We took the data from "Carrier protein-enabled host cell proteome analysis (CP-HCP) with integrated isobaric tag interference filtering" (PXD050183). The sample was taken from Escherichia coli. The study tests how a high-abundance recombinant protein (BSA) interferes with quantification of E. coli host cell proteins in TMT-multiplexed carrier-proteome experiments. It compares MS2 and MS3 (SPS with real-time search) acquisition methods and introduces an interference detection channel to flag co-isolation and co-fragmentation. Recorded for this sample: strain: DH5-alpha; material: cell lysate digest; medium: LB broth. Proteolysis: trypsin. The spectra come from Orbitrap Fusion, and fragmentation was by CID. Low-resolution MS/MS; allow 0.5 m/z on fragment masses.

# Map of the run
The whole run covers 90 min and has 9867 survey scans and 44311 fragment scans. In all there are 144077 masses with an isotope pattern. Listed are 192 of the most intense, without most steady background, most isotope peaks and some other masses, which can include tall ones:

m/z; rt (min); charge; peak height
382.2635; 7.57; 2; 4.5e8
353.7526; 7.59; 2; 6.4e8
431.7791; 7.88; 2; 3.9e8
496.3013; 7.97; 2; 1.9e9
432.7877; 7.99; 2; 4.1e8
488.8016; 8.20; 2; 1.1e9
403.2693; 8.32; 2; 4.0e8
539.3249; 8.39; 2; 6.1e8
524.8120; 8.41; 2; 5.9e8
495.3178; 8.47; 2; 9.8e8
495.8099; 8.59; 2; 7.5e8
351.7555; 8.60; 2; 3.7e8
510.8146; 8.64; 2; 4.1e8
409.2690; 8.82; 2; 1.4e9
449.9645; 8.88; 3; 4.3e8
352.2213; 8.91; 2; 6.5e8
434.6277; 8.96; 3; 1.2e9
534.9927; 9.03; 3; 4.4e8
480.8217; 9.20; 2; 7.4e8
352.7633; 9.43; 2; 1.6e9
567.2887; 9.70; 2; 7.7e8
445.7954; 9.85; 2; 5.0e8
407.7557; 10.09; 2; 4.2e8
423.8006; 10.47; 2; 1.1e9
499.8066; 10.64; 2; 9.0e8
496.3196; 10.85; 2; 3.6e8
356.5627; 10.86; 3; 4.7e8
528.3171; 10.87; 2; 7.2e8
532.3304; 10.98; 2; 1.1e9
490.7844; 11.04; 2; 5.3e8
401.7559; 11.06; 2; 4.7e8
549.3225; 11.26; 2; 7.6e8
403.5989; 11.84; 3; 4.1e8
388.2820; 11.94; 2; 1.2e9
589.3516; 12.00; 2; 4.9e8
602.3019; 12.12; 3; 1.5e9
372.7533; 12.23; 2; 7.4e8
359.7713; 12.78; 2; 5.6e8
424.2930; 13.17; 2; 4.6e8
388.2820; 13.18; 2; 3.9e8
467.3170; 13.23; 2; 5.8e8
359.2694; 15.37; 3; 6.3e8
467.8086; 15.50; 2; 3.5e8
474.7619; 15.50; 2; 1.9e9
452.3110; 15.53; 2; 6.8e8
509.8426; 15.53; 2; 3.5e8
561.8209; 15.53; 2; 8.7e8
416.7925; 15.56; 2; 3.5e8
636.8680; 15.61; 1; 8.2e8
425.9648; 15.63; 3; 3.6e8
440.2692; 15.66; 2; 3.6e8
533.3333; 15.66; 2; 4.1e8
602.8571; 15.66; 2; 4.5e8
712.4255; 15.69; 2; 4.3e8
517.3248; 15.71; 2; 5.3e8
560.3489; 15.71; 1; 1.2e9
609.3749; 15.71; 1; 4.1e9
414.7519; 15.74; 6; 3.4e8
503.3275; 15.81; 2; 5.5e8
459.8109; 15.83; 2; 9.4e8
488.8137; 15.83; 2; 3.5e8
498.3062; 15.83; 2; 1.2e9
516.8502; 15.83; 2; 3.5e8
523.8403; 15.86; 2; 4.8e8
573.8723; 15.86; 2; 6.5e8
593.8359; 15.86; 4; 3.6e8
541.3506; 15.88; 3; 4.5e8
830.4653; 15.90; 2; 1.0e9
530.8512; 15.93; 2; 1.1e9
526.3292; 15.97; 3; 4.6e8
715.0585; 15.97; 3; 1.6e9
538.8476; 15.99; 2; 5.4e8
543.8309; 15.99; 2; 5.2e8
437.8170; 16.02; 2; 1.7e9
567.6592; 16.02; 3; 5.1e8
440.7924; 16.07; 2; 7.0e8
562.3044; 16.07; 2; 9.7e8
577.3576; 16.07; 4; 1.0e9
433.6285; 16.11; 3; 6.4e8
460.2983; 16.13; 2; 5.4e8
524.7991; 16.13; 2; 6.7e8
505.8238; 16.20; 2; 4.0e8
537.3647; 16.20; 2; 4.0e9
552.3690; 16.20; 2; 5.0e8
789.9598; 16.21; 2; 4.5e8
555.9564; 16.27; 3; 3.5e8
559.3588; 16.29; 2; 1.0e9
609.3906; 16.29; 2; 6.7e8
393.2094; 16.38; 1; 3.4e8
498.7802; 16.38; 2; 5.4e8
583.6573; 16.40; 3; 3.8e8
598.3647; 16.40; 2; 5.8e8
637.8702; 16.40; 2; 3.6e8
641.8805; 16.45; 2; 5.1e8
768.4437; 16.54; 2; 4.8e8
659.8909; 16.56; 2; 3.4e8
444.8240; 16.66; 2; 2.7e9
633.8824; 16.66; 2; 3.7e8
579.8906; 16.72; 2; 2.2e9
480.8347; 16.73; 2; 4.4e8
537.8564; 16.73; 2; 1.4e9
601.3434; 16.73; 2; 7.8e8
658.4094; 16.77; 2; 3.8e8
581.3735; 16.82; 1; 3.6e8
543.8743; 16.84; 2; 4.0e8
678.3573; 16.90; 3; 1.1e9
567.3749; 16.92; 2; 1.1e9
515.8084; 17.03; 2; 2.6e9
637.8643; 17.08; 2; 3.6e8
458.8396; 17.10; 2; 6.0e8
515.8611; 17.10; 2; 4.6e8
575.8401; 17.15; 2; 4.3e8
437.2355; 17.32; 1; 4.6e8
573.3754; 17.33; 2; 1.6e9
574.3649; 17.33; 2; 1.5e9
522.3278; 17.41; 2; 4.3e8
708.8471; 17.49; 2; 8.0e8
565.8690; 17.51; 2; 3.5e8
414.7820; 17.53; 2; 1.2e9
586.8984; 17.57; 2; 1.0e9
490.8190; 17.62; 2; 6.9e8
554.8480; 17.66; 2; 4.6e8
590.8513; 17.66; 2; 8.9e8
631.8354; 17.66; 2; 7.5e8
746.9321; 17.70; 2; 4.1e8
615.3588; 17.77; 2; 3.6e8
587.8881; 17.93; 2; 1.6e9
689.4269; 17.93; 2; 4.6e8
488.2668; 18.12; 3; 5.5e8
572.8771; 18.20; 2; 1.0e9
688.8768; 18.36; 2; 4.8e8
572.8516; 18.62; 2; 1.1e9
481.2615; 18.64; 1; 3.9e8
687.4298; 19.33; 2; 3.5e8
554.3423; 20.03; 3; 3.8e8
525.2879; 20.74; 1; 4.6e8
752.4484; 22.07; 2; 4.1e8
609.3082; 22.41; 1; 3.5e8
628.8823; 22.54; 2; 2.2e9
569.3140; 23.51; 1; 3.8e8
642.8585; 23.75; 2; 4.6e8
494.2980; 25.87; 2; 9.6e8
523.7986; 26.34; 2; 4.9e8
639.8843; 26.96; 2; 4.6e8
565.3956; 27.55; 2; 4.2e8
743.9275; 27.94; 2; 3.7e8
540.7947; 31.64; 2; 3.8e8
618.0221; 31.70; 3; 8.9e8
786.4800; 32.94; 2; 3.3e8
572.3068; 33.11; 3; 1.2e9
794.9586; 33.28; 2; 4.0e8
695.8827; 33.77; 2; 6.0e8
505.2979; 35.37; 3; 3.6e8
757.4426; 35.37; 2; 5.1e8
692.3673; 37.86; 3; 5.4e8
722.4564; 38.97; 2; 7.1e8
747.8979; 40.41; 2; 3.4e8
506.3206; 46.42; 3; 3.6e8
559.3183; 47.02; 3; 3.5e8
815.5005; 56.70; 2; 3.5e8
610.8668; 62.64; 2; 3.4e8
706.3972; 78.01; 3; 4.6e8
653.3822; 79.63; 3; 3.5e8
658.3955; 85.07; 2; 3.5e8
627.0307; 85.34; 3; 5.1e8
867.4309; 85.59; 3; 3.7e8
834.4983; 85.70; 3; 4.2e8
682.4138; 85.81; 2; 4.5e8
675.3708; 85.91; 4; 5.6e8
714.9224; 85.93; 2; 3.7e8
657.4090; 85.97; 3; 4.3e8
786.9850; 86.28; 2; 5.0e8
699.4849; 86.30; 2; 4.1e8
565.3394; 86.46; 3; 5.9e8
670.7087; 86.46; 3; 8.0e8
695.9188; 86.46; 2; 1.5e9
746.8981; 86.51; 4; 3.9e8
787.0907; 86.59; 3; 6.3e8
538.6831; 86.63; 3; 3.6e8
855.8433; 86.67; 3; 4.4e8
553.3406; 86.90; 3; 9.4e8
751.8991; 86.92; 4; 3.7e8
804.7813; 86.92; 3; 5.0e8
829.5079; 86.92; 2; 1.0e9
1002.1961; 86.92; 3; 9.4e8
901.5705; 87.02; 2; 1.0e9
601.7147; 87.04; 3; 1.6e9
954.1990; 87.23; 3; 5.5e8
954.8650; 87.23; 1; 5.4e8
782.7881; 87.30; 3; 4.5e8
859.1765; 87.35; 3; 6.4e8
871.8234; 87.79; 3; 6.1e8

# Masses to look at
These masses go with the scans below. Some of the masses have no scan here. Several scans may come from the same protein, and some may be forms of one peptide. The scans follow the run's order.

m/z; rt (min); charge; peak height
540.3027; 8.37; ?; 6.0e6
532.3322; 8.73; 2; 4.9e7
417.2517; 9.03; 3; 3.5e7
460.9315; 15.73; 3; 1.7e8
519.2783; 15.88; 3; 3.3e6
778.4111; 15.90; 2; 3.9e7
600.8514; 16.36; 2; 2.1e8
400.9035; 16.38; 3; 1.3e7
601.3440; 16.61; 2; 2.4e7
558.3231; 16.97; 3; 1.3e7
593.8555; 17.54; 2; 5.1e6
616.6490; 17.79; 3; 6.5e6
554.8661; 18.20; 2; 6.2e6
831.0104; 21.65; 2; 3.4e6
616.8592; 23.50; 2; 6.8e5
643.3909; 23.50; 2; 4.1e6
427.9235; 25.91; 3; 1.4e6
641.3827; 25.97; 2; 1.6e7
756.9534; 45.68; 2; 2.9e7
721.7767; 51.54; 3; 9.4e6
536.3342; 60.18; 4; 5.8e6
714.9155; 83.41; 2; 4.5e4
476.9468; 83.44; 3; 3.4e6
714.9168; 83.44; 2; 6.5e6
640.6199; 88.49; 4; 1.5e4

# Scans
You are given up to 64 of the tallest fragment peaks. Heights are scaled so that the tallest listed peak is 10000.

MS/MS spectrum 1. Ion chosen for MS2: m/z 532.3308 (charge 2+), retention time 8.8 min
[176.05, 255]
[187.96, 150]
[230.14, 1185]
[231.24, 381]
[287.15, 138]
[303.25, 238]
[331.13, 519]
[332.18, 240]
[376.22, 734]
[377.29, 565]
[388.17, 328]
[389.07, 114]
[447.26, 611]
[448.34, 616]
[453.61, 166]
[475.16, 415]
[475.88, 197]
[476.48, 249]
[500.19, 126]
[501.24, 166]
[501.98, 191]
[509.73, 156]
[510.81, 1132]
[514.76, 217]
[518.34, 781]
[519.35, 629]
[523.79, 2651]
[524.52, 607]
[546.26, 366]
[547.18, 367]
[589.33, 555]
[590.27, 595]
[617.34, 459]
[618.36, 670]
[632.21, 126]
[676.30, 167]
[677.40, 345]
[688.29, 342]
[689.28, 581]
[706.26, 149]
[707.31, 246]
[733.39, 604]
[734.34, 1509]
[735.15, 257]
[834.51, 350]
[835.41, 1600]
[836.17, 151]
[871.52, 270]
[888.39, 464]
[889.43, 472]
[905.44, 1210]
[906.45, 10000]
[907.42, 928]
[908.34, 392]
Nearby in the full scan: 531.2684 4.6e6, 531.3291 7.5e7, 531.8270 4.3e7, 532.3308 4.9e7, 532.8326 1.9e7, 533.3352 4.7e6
Fragment matches:
ion	m/z
y1	376.22
y3	518.34
y6	733.39
b1	331.13
b2	388.17
b3	475.16
b4	546.26
b5	617.34
b6	688.29
a1	303.25
b2 M+1	389.07
Interpretation: [TMT6plex]-TGSAAAK[TMT6plex], probability 99%
Source protein: Co-chaperonin GroES (groES, P0A6G1)

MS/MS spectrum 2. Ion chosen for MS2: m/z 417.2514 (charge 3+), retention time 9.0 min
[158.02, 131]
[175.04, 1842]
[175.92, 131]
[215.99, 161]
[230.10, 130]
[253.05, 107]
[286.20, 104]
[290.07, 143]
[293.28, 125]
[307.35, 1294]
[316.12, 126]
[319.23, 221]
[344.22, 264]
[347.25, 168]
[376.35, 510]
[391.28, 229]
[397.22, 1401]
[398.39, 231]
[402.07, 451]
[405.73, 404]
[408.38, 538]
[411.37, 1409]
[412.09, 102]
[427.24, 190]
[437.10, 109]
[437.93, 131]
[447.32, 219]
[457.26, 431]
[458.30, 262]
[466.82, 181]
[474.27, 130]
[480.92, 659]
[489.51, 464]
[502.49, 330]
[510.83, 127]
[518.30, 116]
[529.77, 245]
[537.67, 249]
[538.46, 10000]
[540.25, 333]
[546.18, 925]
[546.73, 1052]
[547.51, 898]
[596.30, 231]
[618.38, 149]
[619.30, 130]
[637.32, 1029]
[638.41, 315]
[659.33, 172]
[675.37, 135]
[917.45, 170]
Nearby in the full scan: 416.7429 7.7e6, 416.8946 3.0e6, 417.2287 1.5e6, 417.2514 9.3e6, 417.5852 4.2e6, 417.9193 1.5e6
Fragment matches:
ion	m/z
y1	175.04
y4	540.25
y5	637.32
y5 2+	319.23
y6 2+	397.22
b1	344.22
b2	457.26
b3 2+	307.35
b6 2+	480.92
b7 2+	538.46
b3-NH3	596.30
precursor-H2O 3+	411.37
y5 M+1	638.41
Interpretation: [TMT6plex]-NIRPLHDR, probability 99%
Source protein: Co-chaperonin GroES (groES, P0A6G1)

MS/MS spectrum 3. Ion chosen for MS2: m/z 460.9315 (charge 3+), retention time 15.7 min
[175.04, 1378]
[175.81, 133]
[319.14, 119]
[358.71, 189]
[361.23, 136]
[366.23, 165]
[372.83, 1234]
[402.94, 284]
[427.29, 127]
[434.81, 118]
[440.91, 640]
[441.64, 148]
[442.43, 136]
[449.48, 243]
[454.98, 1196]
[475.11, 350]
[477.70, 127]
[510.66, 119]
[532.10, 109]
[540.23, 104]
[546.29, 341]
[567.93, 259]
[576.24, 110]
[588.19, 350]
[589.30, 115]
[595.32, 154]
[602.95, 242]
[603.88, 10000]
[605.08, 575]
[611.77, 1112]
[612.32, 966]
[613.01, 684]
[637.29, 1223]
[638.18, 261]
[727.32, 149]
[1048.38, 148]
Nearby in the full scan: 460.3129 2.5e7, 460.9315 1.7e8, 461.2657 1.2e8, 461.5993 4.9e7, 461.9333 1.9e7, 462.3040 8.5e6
Compared with scan 2, this peptide measures about 131.04 Da heavier. Recurring here: scan 2's y1, y4 and y5. Moved by the same mass, divided by the ion's charge: scan 2's b1 to 475.11 (b2 here), b2 to 588.19 (b3 here), b3 2+ to 372.83 (b4 2+ here), b6 2+ to 546.29 (b7 2+ here), b7 2+ to 603.88 (b8 2+ here).
Fragment matches:
ion	m/z
y1	175.04
y4	540.23
y5	637.29
b2	475.11
b3	588.19
b4 2+	372.83
b7 2+	546.29
b8 2+	603.88
b8 3+	402.94
precursor-H2O 3+	454.98
b3 M+1	589.30
y5 M+1	638.18
Interpretation: [TMT6plex]-MNIRPLHDR, probability 99%
Source protein: Co-chaperonin GroES (groES, P0A6G1)

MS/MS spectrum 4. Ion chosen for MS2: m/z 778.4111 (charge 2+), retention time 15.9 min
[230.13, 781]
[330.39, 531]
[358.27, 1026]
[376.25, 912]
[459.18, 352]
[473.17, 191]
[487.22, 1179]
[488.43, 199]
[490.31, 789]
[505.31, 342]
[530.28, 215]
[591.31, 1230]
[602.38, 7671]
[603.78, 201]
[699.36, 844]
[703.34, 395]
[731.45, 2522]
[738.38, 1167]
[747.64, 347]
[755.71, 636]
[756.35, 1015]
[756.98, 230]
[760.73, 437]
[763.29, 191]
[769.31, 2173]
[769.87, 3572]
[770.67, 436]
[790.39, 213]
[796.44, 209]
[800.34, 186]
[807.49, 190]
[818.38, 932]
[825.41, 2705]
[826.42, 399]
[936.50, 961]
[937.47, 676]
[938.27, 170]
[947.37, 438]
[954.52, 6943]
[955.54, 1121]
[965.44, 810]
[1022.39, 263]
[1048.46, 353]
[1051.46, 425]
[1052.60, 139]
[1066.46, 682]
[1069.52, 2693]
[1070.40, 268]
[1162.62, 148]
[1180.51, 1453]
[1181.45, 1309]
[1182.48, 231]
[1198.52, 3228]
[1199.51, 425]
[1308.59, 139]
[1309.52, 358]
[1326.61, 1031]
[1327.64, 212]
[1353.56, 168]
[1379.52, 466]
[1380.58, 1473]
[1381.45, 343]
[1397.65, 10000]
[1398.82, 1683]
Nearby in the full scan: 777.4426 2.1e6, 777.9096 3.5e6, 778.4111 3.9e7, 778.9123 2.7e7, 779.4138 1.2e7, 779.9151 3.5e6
Fragment matches:
ion	m/z
y1	376.25
y2	490.31
y3	591.31
y4	738.38
y5	825.41
y6	954.52
y7	1069.52
y8	1198.52
b2	487.22
b3	602.38
b4	731.45
b5	818.38
b6	965.44
b7	1066.46
b8	1180.51
y5-H2O	807.49
y6-H2O	936.50
y7-H2O	1051.46
b5-H2O	800.34
b6-H2O	947.37
b7-H2O	1048.46
a2	459.18
a4	703.34
a5	790.39
b1 or y1-H2O	358.27
precursor-H2O 2+	769.87
y5 M+1	826.42
y6 M+1	955.54
y7-H2O M+1	1052.60
y7 M+1	1070.40
b8 M+1	1181.45
y8 M+1	1199.51
Interpretation: [TMT6plex]-QEDESFTNK[TMT6plex], probability 99%
Source protein: Cysteine synthase A (cysK, P0ABK6)

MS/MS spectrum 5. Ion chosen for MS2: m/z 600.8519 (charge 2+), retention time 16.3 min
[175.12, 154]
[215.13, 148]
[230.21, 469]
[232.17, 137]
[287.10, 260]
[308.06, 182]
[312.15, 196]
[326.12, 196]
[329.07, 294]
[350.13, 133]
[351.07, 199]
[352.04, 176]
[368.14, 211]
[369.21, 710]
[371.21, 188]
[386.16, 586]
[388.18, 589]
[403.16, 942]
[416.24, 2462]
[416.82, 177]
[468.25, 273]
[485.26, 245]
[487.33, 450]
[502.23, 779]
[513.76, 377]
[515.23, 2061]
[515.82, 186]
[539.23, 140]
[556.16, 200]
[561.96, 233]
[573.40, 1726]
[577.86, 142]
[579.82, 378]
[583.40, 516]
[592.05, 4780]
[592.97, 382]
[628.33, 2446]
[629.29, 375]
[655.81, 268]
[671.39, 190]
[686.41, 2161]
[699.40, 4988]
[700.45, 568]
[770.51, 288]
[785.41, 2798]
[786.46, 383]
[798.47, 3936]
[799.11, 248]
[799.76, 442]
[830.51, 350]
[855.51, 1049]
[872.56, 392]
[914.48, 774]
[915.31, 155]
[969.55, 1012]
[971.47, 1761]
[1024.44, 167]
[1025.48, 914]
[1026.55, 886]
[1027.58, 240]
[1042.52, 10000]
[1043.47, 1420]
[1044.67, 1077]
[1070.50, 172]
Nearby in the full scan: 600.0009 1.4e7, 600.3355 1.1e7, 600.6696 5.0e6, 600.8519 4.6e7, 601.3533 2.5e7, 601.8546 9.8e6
Fragment matches:
ion	m/z
y1	175.12
y4	403.16
y5	502.23
y6	573.40
y7	686.41
y8	785.41
y9	914.48
b2	416.24
b3	515.23
b4	628.33
b5	699.40
b6	798.47
b7	855.51
b8	969.55
y3-NH3	329.07
y4-NH3	386.16
y5-NH3	485.26
y6-NH3	556.16
a2	388.18
a3	487.33
a6	770.51
precursor-H2O 2+	592.05
b4 M+1	629.29
b5 M+1	700.45
y8 M+1	786.46
y9 M+1	915.31
Interpretation: [TMT6plex]-GEVLAVGNGR, probability 99%
Source protein: Co-chaperonin GroES (groES, P0A6G1)

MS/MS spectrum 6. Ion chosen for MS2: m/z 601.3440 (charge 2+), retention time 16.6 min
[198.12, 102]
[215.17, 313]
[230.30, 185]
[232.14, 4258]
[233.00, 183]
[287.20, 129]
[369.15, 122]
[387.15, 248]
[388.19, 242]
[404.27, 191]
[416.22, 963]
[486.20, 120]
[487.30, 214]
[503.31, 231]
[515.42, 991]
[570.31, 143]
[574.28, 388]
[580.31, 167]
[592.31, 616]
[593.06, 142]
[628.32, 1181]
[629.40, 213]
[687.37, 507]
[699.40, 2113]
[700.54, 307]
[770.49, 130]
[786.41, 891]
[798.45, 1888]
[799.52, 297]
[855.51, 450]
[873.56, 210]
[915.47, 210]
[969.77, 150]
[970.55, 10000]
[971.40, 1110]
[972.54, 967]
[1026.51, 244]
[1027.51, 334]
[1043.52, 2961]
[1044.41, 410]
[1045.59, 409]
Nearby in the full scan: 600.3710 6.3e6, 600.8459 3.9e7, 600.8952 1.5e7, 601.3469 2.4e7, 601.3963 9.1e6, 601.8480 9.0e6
Compared with scan 5, this peptide measures about 0.98 Da heavier. Recurring here: scan 5's b2, b3, b4, b5, b6 and b7.
Fragment matches:
ion	m/z
y2	232.14
y4	404.27
y5	503.31
y6	574.28
y7	687.37
y8	786.41
y9	915.47
b1	287.20
b2	416.22
b3	515.42
b4	628.32
b5	699.40
b6	798.45
b7	855.51
b8	970.55
b9	1027.51
y2-NH3	215.17
y4-NH3	387.15
a3	487.30
precursor-H2O 2+	592.31
b4 M+1	629.40
b5 M+1	700.54
b6 M+1	799.52
b8 M+1	971.40
Interpretation: [TMT6plex]-GEVLAVGN[Deamidated]GR, probability 99%
Source protein: Co-chaperonin GroES (groES, P0A6G1)

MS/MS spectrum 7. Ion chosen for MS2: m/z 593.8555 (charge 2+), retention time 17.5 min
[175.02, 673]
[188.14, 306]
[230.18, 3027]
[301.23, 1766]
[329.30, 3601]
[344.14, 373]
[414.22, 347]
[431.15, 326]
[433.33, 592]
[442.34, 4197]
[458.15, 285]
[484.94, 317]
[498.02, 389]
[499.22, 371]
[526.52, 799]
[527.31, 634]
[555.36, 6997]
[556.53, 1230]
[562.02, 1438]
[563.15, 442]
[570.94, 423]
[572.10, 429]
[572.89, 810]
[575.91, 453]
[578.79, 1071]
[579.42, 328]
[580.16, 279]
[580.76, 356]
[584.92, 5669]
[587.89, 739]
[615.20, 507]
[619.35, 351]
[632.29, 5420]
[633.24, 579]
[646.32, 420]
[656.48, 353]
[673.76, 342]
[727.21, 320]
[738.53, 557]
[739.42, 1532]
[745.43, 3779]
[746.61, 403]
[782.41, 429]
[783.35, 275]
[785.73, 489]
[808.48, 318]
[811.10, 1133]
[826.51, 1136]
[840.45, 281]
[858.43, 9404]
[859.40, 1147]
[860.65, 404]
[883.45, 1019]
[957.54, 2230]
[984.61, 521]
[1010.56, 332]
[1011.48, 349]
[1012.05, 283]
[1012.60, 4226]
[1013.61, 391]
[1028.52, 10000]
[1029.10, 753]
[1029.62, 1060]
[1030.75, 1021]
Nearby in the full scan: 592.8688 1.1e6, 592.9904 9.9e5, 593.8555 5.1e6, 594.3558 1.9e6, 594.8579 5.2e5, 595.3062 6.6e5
Fragment matches:
ion	m/z
y1	175.02
y6	632.29
y7	745.43
y8	858.43
b1	329.30
b2	442.34
b3	555.36
b5	739.42
b6	826.51
b7	883.45
b8	1012.60
y3-NH3	344.14
y4-NH3	431.15
y6-NH3	615.20
y8-H2O	840.45
b6-H2O	808.48
a1	301.23
a2	414.22
a8	984.61
precursor-H2O 2+	584.92
b3 M+1	556.53
y6 M+1	633.24
y7 M+1	746.61
y8 M+1	859.40
b8 M+1	1013.61
Interpretation: [TMT6plex]-VILPSSGER, probability 99%
Source protein: Cysteine synthase A (cysK, P0ABK6)

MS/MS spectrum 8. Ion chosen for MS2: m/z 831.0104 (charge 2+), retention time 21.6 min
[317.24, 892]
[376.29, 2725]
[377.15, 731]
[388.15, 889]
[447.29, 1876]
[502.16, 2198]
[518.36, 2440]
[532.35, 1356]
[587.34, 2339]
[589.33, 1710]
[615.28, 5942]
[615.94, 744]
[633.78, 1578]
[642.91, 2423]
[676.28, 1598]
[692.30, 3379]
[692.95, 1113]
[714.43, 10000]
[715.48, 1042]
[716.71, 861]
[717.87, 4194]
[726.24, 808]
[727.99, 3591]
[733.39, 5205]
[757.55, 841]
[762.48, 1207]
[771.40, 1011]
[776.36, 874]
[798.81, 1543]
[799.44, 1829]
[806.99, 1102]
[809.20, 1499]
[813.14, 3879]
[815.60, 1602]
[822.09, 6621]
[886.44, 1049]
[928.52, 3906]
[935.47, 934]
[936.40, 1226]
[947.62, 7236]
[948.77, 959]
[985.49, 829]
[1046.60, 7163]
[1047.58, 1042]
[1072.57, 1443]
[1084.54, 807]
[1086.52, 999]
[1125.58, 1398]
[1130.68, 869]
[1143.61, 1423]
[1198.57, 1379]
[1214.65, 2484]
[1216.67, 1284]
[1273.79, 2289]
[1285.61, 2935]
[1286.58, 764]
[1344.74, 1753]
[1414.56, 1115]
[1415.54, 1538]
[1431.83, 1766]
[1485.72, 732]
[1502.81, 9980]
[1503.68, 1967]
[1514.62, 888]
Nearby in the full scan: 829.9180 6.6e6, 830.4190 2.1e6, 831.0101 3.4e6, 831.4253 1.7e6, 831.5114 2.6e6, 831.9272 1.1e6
Compared with scan 1, this peptide measures about 597.36 Da heavier. Recurring here: that scan's y1, y3 and y6. Moved by the same mass: that scan's b1 to 928.52 (b8 here), b2 to 985.49 (b9 here), b3 to 1072.57 (b10 here), b4 to 1143.61 (b11 here), b5 to 1214.65 (b12 here).
Fragment matches:
ion	m/z
y1	376.29
y2	447.29
y3	518.36
y4	589.33
y5	676.28
y6	733.39
y8	947.62
y9	1046.60
y11	1216.67
y12	1273.79
y13	1344.74
b1	317.24
b2	388.15
b4	502.16
b5	615.28
b6	714.43
b8	928.52
b9	985.49
b10	1072.57
b11	1143.61
b12	1214.65
b13	1285.61
b11-H2O	1125.58
a5	587.34
a7	799.44
precursor-H2O 2+	822.09
y1 M+1	377.15
b6 M+1	715.48
y8 M+1	948.77
y9 M+1	1047.58
b13 M+1	1286.58
Interpretation: [TMT6plex]-SAGGIVLTGSAAAK[TMT6plex], probability 98%
Source protein: Co-chaperonin GroES (groES, P0A6G1)

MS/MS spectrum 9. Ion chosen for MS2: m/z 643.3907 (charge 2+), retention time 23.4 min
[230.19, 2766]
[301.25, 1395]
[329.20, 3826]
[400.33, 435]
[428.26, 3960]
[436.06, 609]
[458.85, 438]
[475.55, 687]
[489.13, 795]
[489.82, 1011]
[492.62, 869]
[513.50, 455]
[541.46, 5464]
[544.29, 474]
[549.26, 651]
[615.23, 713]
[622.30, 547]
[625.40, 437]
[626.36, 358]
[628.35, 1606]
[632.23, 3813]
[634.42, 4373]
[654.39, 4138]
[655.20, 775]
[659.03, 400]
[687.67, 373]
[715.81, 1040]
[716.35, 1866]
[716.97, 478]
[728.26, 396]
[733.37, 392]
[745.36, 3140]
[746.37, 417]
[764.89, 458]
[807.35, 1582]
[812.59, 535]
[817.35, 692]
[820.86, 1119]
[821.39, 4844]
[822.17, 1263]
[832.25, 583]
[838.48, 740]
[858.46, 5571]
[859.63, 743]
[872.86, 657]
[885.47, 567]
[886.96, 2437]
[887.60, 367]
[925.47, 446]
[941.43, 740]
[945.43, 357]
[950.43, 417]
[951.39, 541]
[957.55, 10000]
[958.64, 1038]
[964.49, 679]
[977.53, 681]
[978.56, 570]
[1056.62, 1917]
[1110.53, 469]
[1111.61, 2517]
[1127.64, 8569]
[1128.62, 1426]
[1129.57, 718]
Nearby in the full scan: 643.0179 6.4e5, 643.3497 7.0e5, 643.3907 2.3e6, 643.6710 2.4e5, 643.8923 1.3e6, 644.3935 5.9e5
Compared with scan 7, the neutral mass is about 99.07 Da heavier. The peaks in common include that scan's b1, y6, y7 and y8. Moved by the same mass: scan 7's b2 to 541.46 (b3 here), b3 to 654.39 (b4 here), b5 to 838.48 (b6 here), b6 to 925.47 (b7 here), b8 to 1111.61 (b9 here).
Fragment matches:
ion	m/z
y6	632.23
y7	745.36
y8	858.46
y9	957.55
b1	329.20
b2	428.26
b3	541.46
b4	654.39
b6	838.48
b7	925.47
b9	1111.61
y6-NH3	615.23
y7-NH3	728.26
b8-H2O	964.49
a1	301.25
a2	400.33
a3	513.50
precursor-H2O 2+	634.42
b4 M+1	655.20
y7 M+1	746.37
y8 M+1	859.63
y9 M+1	958.64
Interpretation: [TMT6plex]-VVILPSSGER, probability 99%
Source protein: Cysteine synthase A (cysK, P0ABK6)

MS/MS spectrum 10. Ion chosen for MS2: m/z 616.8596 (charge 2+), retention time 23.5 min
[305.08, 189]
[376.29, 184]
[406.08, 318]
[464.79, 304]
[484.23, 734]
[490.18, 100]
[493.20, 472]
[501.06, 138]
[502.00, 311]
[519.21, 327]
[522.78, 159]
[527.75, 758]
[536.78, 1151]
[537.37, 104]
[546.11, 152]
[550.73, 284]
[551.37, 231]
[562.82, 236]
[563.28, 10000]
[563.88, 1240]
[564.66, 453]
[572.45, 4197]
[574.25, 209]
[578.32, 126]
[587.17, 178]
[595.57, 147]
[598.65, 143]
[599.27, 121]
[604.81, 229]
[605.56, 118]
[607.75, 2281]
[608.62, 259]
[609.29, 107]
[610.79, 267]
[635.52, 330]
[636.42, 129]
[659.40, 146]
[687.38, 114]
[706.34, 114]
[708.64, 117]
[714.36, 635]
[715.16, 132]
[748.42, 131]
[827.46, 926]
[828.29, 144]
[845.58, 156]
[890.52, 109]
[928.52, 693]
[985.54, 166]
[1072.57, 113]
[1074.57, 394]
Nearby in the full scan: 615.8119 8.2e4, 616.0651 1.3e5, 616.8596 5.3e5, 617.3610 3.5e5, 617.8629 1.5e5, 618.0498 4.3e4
Compared with scan 8, the neutral mass is about 428.30 Da lighter. Recurring here: scan 8's b6 and b8. Shifted by that mass: scan 8's y8 to 519.21 (y6 here).
Fragment matches:
ion	m/z
y5	406.08
y6	519.21
b6	714.36
b7	827.46
b8	928.52
b4-H2O	484.23
precursor-H2O 2+	607.75
b7 M+1	828.29
Interpretation: [TMT6plex]-SAGGIVLTGSAA, probability 99%
Source protein: Co-chaperonin GroES (groES, P0A6G1)

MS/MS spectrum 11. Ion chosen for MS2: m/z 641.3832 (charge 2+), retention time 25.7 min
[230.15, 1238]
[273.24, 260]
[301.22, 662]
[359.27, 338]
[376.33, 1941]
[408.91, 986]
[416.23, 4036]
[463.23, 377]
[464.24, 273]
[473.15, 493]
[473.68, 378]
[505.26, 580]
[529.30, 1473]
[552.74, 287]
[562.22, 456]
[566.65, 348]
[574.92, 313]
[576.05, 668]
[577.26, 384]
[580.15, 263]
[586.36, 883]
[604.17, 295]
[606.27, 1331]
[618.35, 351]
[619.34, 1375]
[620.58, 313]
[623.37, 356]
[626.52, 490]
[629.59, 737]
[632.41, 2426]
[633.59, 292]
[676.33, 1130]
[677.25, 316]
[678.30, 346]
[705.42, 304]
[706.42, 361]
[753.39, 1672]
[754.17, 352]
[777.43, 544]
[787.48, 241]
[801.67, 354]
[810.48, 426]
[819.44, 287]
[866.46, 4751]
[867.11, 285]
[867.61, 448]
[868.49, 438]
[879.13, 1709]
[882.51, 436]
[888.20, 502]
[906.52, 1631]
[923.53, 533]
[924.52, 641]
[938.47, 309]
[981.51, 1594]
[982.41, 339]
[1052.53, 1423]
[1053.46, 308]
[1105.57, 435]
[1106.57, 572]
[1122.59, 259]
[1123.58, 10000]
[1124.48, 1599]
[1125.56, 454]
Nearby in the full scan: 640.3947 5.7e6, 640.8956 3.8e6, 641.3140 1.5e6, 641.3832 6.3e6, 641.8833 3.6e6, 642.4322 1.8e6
Fragment matches:
ion	m/z
y1	376.33
y2	505.26
y3	606.27
y4	753.39
y5	866.46
y6	981.51
b1	301.22
b2	416.23
b3	529.30
b4	676.33
b5	777.43
b6	906.52
y1-NH3	359.27
a1	273.24
precursor-H2O 2+	632.41
b4 M+1	677.25
y6 M+1	982.41
Interpretation: [TMT6plex]-ADLFTEK[TMT6plex], probability 99%
Source protein: Cysteine synthase A (cysK, P0ABK6)

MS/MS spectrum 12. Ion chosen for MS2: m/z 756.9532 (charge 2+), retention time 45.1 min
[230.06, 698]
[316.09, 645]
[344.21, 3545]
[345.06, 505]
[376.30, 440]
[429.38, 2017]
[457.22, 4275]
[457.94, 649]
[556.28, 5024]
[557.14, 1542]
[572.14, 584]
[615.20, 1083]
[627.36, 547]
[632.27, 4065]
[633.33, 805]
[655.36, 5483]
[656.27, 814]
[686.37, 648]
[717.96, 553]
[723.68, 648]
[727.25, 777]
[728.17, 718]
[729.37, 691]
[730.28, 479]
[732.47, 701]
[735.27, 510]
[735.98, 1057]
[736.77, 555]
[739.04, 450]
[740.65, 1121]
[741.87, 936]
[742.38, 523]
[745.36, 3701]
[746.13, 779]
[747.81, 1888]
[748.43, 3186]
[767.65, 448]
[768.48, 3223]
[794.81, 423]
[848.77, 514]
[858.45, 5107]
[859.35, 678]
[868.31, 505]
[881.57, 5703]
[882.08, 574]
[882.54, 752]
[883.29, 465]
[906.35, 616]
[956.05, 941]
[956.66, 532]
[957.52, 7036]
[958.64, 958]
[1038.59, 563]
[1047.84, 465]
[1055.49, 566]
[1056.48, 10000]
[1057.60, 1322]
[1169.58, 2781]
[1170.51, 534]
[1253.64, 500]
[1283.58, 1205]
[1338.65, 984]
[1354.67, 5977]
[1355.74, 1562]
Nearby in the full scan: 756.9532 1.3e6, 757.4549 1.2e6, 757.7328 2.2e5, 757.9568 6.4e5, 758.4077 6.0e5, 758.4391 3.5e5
Relative to scan 9, the neutral mass is about 227.12 Da heavier. The peaks in common include that scan's y6, y7, y8 and y9. Shifted by that mass: scan 9's b1 to 556.28 (b3 here), b2 to 655.36 (b4 here), b3 to 768.48 (b5 here), b4 to 881.57 (b6 here), b9 to 1338.65 (b11 here).
Fragment matches:
ion	m/z
y6	632.27
y7	745.36
y8	858.45
y9	957.52
y10	1056.48
y11	1169.58
b1	344.21
b2	457.22
b3	556.28
b4	655.36
b5	768.48
b6	881.57
b11	1338.65
y6-NH3	615.20
y7-H2O	727.25
y10-H2O	1038.59
a1	316.09
a2	429.38
a4	627.36
precursor-H2O 2+	747.81
b3 M+1	557.14
y6 M+1	633.33
b4 M+1	656.27
y8 M+1	859.35
y9 M+1	958.64
y10 M+1	1057.60
y11 M+1	1170.51
Interpretation: [TMT6plex]-NIVVILPSSGER, probability 99%
Source protein: Cysteine synthase A (cysK, P0ABK6)

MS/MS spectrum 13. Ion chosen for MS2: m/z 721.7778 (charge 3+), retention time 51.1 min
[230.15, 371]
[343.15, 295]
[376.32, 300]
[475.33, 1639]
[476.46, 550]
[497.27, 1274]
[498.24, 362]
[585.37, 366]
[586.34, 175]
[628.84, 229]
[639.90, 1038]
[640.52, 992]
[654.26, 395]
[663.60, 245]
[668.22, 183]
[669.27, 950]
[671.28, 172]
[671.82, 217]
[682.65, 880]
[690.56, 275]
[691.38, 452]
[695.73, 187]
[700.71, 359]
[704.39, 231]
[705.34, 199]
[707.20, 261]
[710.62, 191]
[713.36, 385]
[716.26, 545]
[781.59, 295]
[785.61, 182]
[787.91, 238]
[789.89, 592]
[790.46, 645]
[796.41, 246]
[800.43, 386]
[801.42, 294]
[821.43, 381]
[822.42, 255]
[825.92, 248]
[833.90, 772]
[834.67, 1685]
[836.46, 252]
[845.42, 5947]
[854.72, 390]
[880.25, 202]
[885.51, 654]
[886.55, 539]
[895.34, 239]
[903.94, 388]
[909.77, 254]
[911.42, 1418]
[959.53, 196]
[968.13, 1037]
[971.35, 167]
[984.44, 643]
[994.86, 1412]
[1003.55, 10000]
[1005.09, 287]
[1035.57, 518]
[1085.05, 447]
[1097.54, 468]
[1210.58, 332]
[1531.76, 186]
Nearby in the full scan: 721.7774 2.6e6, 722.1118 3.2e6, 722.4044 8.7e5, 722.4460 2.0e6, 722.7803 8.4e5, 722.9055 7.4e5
Fragment matches:
ion	m/z
y1	376.32
y2	475.33
y7 2+	639.90
y8 2+	704.39
y10 2+	789.89
y11 2+	854.72
y12 2+	911.42
b1	343.15
b3	585.37
b6	885.51
b7	984.44
b11 2+	845.42
y2 M+1	476.46
b3 M+1	586.34
Interpretation: [TMT6plex]-ILENGEVK[TMT6plex]PLDVK[TMT6plex] and a sodium ion in place of a proton (+21.982 Da), position not fixed by the fragments, probability 90%
Source protein: Co-chaperonin GroES (groES, P0A6G1)

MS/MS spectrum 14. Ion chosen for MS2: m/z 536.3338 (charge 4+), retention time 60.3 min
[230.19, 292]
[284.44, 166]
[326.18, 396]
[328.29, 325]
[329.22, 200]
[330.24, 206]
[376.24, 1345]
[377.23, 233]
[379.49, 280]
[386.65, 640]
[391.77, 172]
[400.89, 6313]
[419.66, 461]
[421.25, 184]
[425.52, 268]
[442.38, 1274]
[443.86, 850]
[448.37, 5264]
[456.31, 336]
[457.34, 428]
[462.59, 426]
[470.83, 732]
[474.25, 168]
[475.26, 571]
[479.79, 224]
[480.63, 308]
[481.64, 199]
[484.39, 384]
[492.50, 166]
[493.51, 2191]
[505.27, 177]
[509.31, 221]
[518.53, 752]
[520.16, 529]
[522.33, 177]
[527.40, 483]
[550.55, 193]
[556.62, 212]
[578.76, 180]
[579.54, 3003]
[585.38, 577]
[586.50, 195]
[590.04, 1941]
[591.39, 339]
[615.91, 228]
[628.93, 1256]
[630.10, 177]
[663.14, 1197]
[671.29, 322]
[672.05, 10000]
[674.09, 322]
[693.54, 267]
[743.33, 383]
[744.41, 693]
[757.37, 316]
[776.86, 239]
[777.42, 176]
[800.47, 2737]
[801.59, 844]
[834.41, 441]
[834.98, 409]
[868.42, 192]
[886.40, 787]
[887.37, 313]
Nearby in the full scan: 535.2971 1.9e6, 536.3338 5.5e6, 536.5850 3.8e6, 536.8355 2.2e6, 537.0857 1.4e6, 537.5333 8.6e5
Against scan 13, the neutral mass is about 21.01 Da lighter. The peaks in common include scan 13's b3, y1 and y2. Moved by the same mass, divided by the ion's charge: that scan's y7 2+ to 628.93, y8 2+ to 693.54.
Fragment matches:
ion	m/z
y1	376.24
y2	475.26
y5	800.47
y5 2+	400.89
y6 2+	579.54
y7 2+	628.93
y8 2+	693.54
b2	456.31
b3	585.38
b5	757.37
b6	886.40
b6 2+	443.86
b7 2+	493.51
b8 2+	672.05
b11 2+	834.41
b8-H2O 2+	663.14
y1 M+1	377.23
b3 M+1	586.50
y5 M+1	801.59
b6 M+1	887.37
Interpretation: [TMT6plex]-ILEN[Deamidated]GEVK[TMT6plex]PLDVK[TMT6plex], probability 90%
Source protein: Co-chaperonin GroES (groES, P0A6G1)

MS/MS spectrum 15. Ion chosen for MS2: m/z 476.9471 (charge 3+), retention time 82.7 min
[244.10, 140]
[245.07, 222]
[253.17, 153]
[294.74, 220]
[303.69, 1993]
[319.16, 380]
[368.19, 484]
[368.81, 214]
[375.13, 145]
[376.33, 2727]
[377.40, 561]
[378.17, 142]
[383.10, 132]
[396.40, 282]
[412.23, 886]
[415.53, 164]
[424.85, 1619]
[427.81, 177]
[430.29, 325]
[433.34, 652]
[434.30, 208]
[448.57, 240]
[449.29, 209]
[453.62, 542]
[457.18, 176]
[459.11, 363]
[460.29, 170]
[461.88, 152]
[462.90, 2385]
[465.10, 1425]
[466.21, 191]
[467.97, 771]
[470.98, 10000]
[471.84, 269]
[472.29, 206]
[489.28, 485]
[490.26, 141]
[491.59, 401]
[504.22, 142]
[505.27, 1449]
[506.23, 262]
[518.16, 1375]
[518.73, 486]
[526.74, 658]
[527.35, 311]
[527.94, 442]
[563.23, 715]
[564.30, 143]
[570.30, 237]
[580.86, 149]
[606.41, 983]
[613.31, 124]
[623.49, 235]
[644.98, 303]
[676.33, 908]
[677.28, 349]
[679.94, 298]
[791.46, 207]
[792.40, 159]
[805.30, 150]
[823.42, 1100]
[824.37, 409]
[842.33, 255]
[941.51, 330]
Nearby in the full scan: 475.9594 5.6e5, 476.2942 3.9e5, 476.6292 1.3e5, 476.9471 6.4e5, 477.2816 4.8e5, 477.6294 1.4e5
Compared with scan 11, this peptide measures about 147.07 Da heavier. Recurring here: scan 11's y1, y2 and y3. Moved by the same mass: scan 11's b2 to 563.23 (b3 here), b3 to 676.33 (b4 here), b4 to 823.42 (b5 here).
Fragment matches:
ion	m/z
y1	376.33
y2	505.27
y3	606.41
y3 2+	303.69
y7 2+	526.74
b3	563.23
b4	676.33
b5	823.42
b5 2+	412.23
b6 2+	462.90
y5-H2O 2+	424.85
b2-H2O	430.29
precursor-H2O 3+	470.98
y2 M+1	506.23
b3 M+1	564.30
b4 M+1	677.28
b5 M+1	824.37
Interpretation: [TMT6plex]-FADLFTEK[TMT6plex], probability 99%
Source protein: Cysteine synthase A (cysK, P0ABK6)

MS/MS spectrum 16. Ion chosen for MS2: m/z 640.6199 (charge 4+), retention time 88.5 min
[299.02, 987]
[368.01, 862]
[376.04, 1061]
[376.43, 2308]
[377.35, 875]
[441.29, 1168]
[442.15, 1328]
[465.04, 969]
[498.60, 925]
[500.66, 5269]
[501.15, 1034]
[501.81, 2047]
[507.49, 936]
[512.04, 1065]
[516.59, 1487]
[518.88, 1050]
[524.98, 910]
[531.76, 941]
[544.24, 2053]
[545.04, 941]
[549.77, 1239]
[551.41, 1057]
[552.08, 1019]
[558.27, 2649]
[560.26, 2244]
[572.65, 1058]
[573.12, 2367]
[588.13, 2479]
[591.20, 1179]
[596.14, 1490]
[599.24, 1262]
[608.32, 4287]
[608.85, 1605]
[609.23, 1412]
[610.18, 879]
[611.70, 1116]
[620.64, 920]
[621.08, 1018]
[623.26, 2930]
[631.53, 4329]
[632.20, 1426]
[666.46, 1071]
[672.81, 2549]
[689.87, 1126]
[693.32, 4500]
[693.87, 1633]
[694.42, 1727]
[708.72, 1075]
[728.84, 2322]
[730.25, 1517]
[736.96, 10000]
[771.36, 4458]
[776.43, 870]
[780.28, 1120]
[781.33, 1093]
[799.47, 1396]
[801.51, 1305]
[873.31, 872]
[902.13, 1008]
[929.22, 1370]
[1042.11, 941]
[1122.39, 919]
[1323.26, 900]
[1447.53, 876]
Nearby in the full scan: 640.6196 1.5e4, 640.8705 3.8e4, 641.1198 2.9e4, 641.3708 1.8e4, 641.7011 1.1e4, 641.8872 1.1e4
Fragment matches:
ion	m/z
y1	376.43
y4	631.53
y6	801.51
y9 2+	500.66
y11 2+	588.13
y14 2+	708.72
b9 2+	608.32
b11 2+	693.32
b12 2+	736.96
b13-H2O 2+	771.36
Interpretation: [TMT6plex]-LMEEEGILAGISSGAAVAAALK[TMT6plex], probability 90%
Source protein: Cysteine synthase A (cysK, P0ABK6)

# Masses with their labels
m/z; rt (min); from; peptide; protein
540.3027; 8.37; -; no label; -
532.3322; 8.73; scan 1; [TMT6plex]-TGSAAAK[TMT6plex]; groES
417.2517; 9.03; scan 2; [TMT6plex]-NIRPLHDR; groES
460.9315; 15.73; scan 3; [TMT6plex]-MNIRPLHDR; groES
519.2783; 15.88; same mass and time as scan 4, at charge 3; [TMT6plex]-QEDESFTNK[TMT6plex]; cysK
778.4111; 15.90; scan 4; [TMT6plex]-QEDESFTNK[TMT6plex]; cysK
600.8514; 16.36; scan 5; [TMT6plex]-GEVLAVGNGR; groES
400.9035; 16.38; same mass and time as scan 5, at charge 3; [TMT6plex]-GEVLAVGNGR; groES
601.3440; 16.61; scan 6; [TMT6plex]-GEVLAVGN[Deamidated]GR; groES
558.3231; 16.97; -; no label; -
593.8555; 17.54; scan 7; [TMT6plex]-VILPSSGER; cysK
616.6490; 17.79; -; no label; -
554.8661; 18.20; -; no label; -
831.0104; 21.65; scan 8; [TMT6plex]-SAGGIVLTGSAAAK[TMT6plex]; groES
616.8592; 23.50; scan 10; [TMT6plex]-SAGGIVLTGSAA; groES
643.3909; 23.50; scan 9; [TMT6plex]-VVILPSSGER; cysK
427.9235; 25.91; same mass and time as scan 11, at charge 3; [TMT6plex]-ADLFTEK[TMT6plex]; cysK
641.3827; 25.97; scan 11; [TMT6plex]-ADLFTEK[TMT6plex]; cysK
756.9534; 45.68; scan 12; [TMT6plex]-NIVVILPSSGER; cysK
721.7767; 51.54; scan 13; [TMT6plex]-ILENGEVK[TMT6plex]PLDVK[TMT6plex] with a sodium ion in place of a proton (+21.982 Da); the site is not settled; groES
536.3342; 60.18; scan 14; [TMT6plex]-ILEN[Deamidated]GEVK[TMT6plex]PLDVK[TMT6plex]; groES
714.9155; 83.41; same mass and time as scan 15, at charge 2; [TMT6plex]-FADLFTEK[TMT6plex]; cysK
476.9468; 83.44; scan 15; [TMT6plex]-FADLFTEK[TMT6plex]; cysK
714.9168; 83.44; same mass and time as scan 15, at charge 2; [TMT6plex]-FADLFTEK[TMT6plex]; cysK
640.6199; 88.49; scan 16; [TMT6plex]-LMEEEGILAGISSGAAVAAALK[TMT6plex]; cysK

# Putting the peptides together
- Scans 1, 2, 3, 5, 6, 8, 10, 13 and 14: 7 peptides of Co-chaperonin GroES (groES, P0A6G1). These scans cover residues 1-9, 21-34 and 38-60 of its 97 residues.
- Scans 4, 7, 9, 11, 12, 15 and 16: 7 peptides of Cysteine synthase A (cysK, P0ABK6). These scans cover residues 262-283, 285-305 and 312-319 of its 323 residues.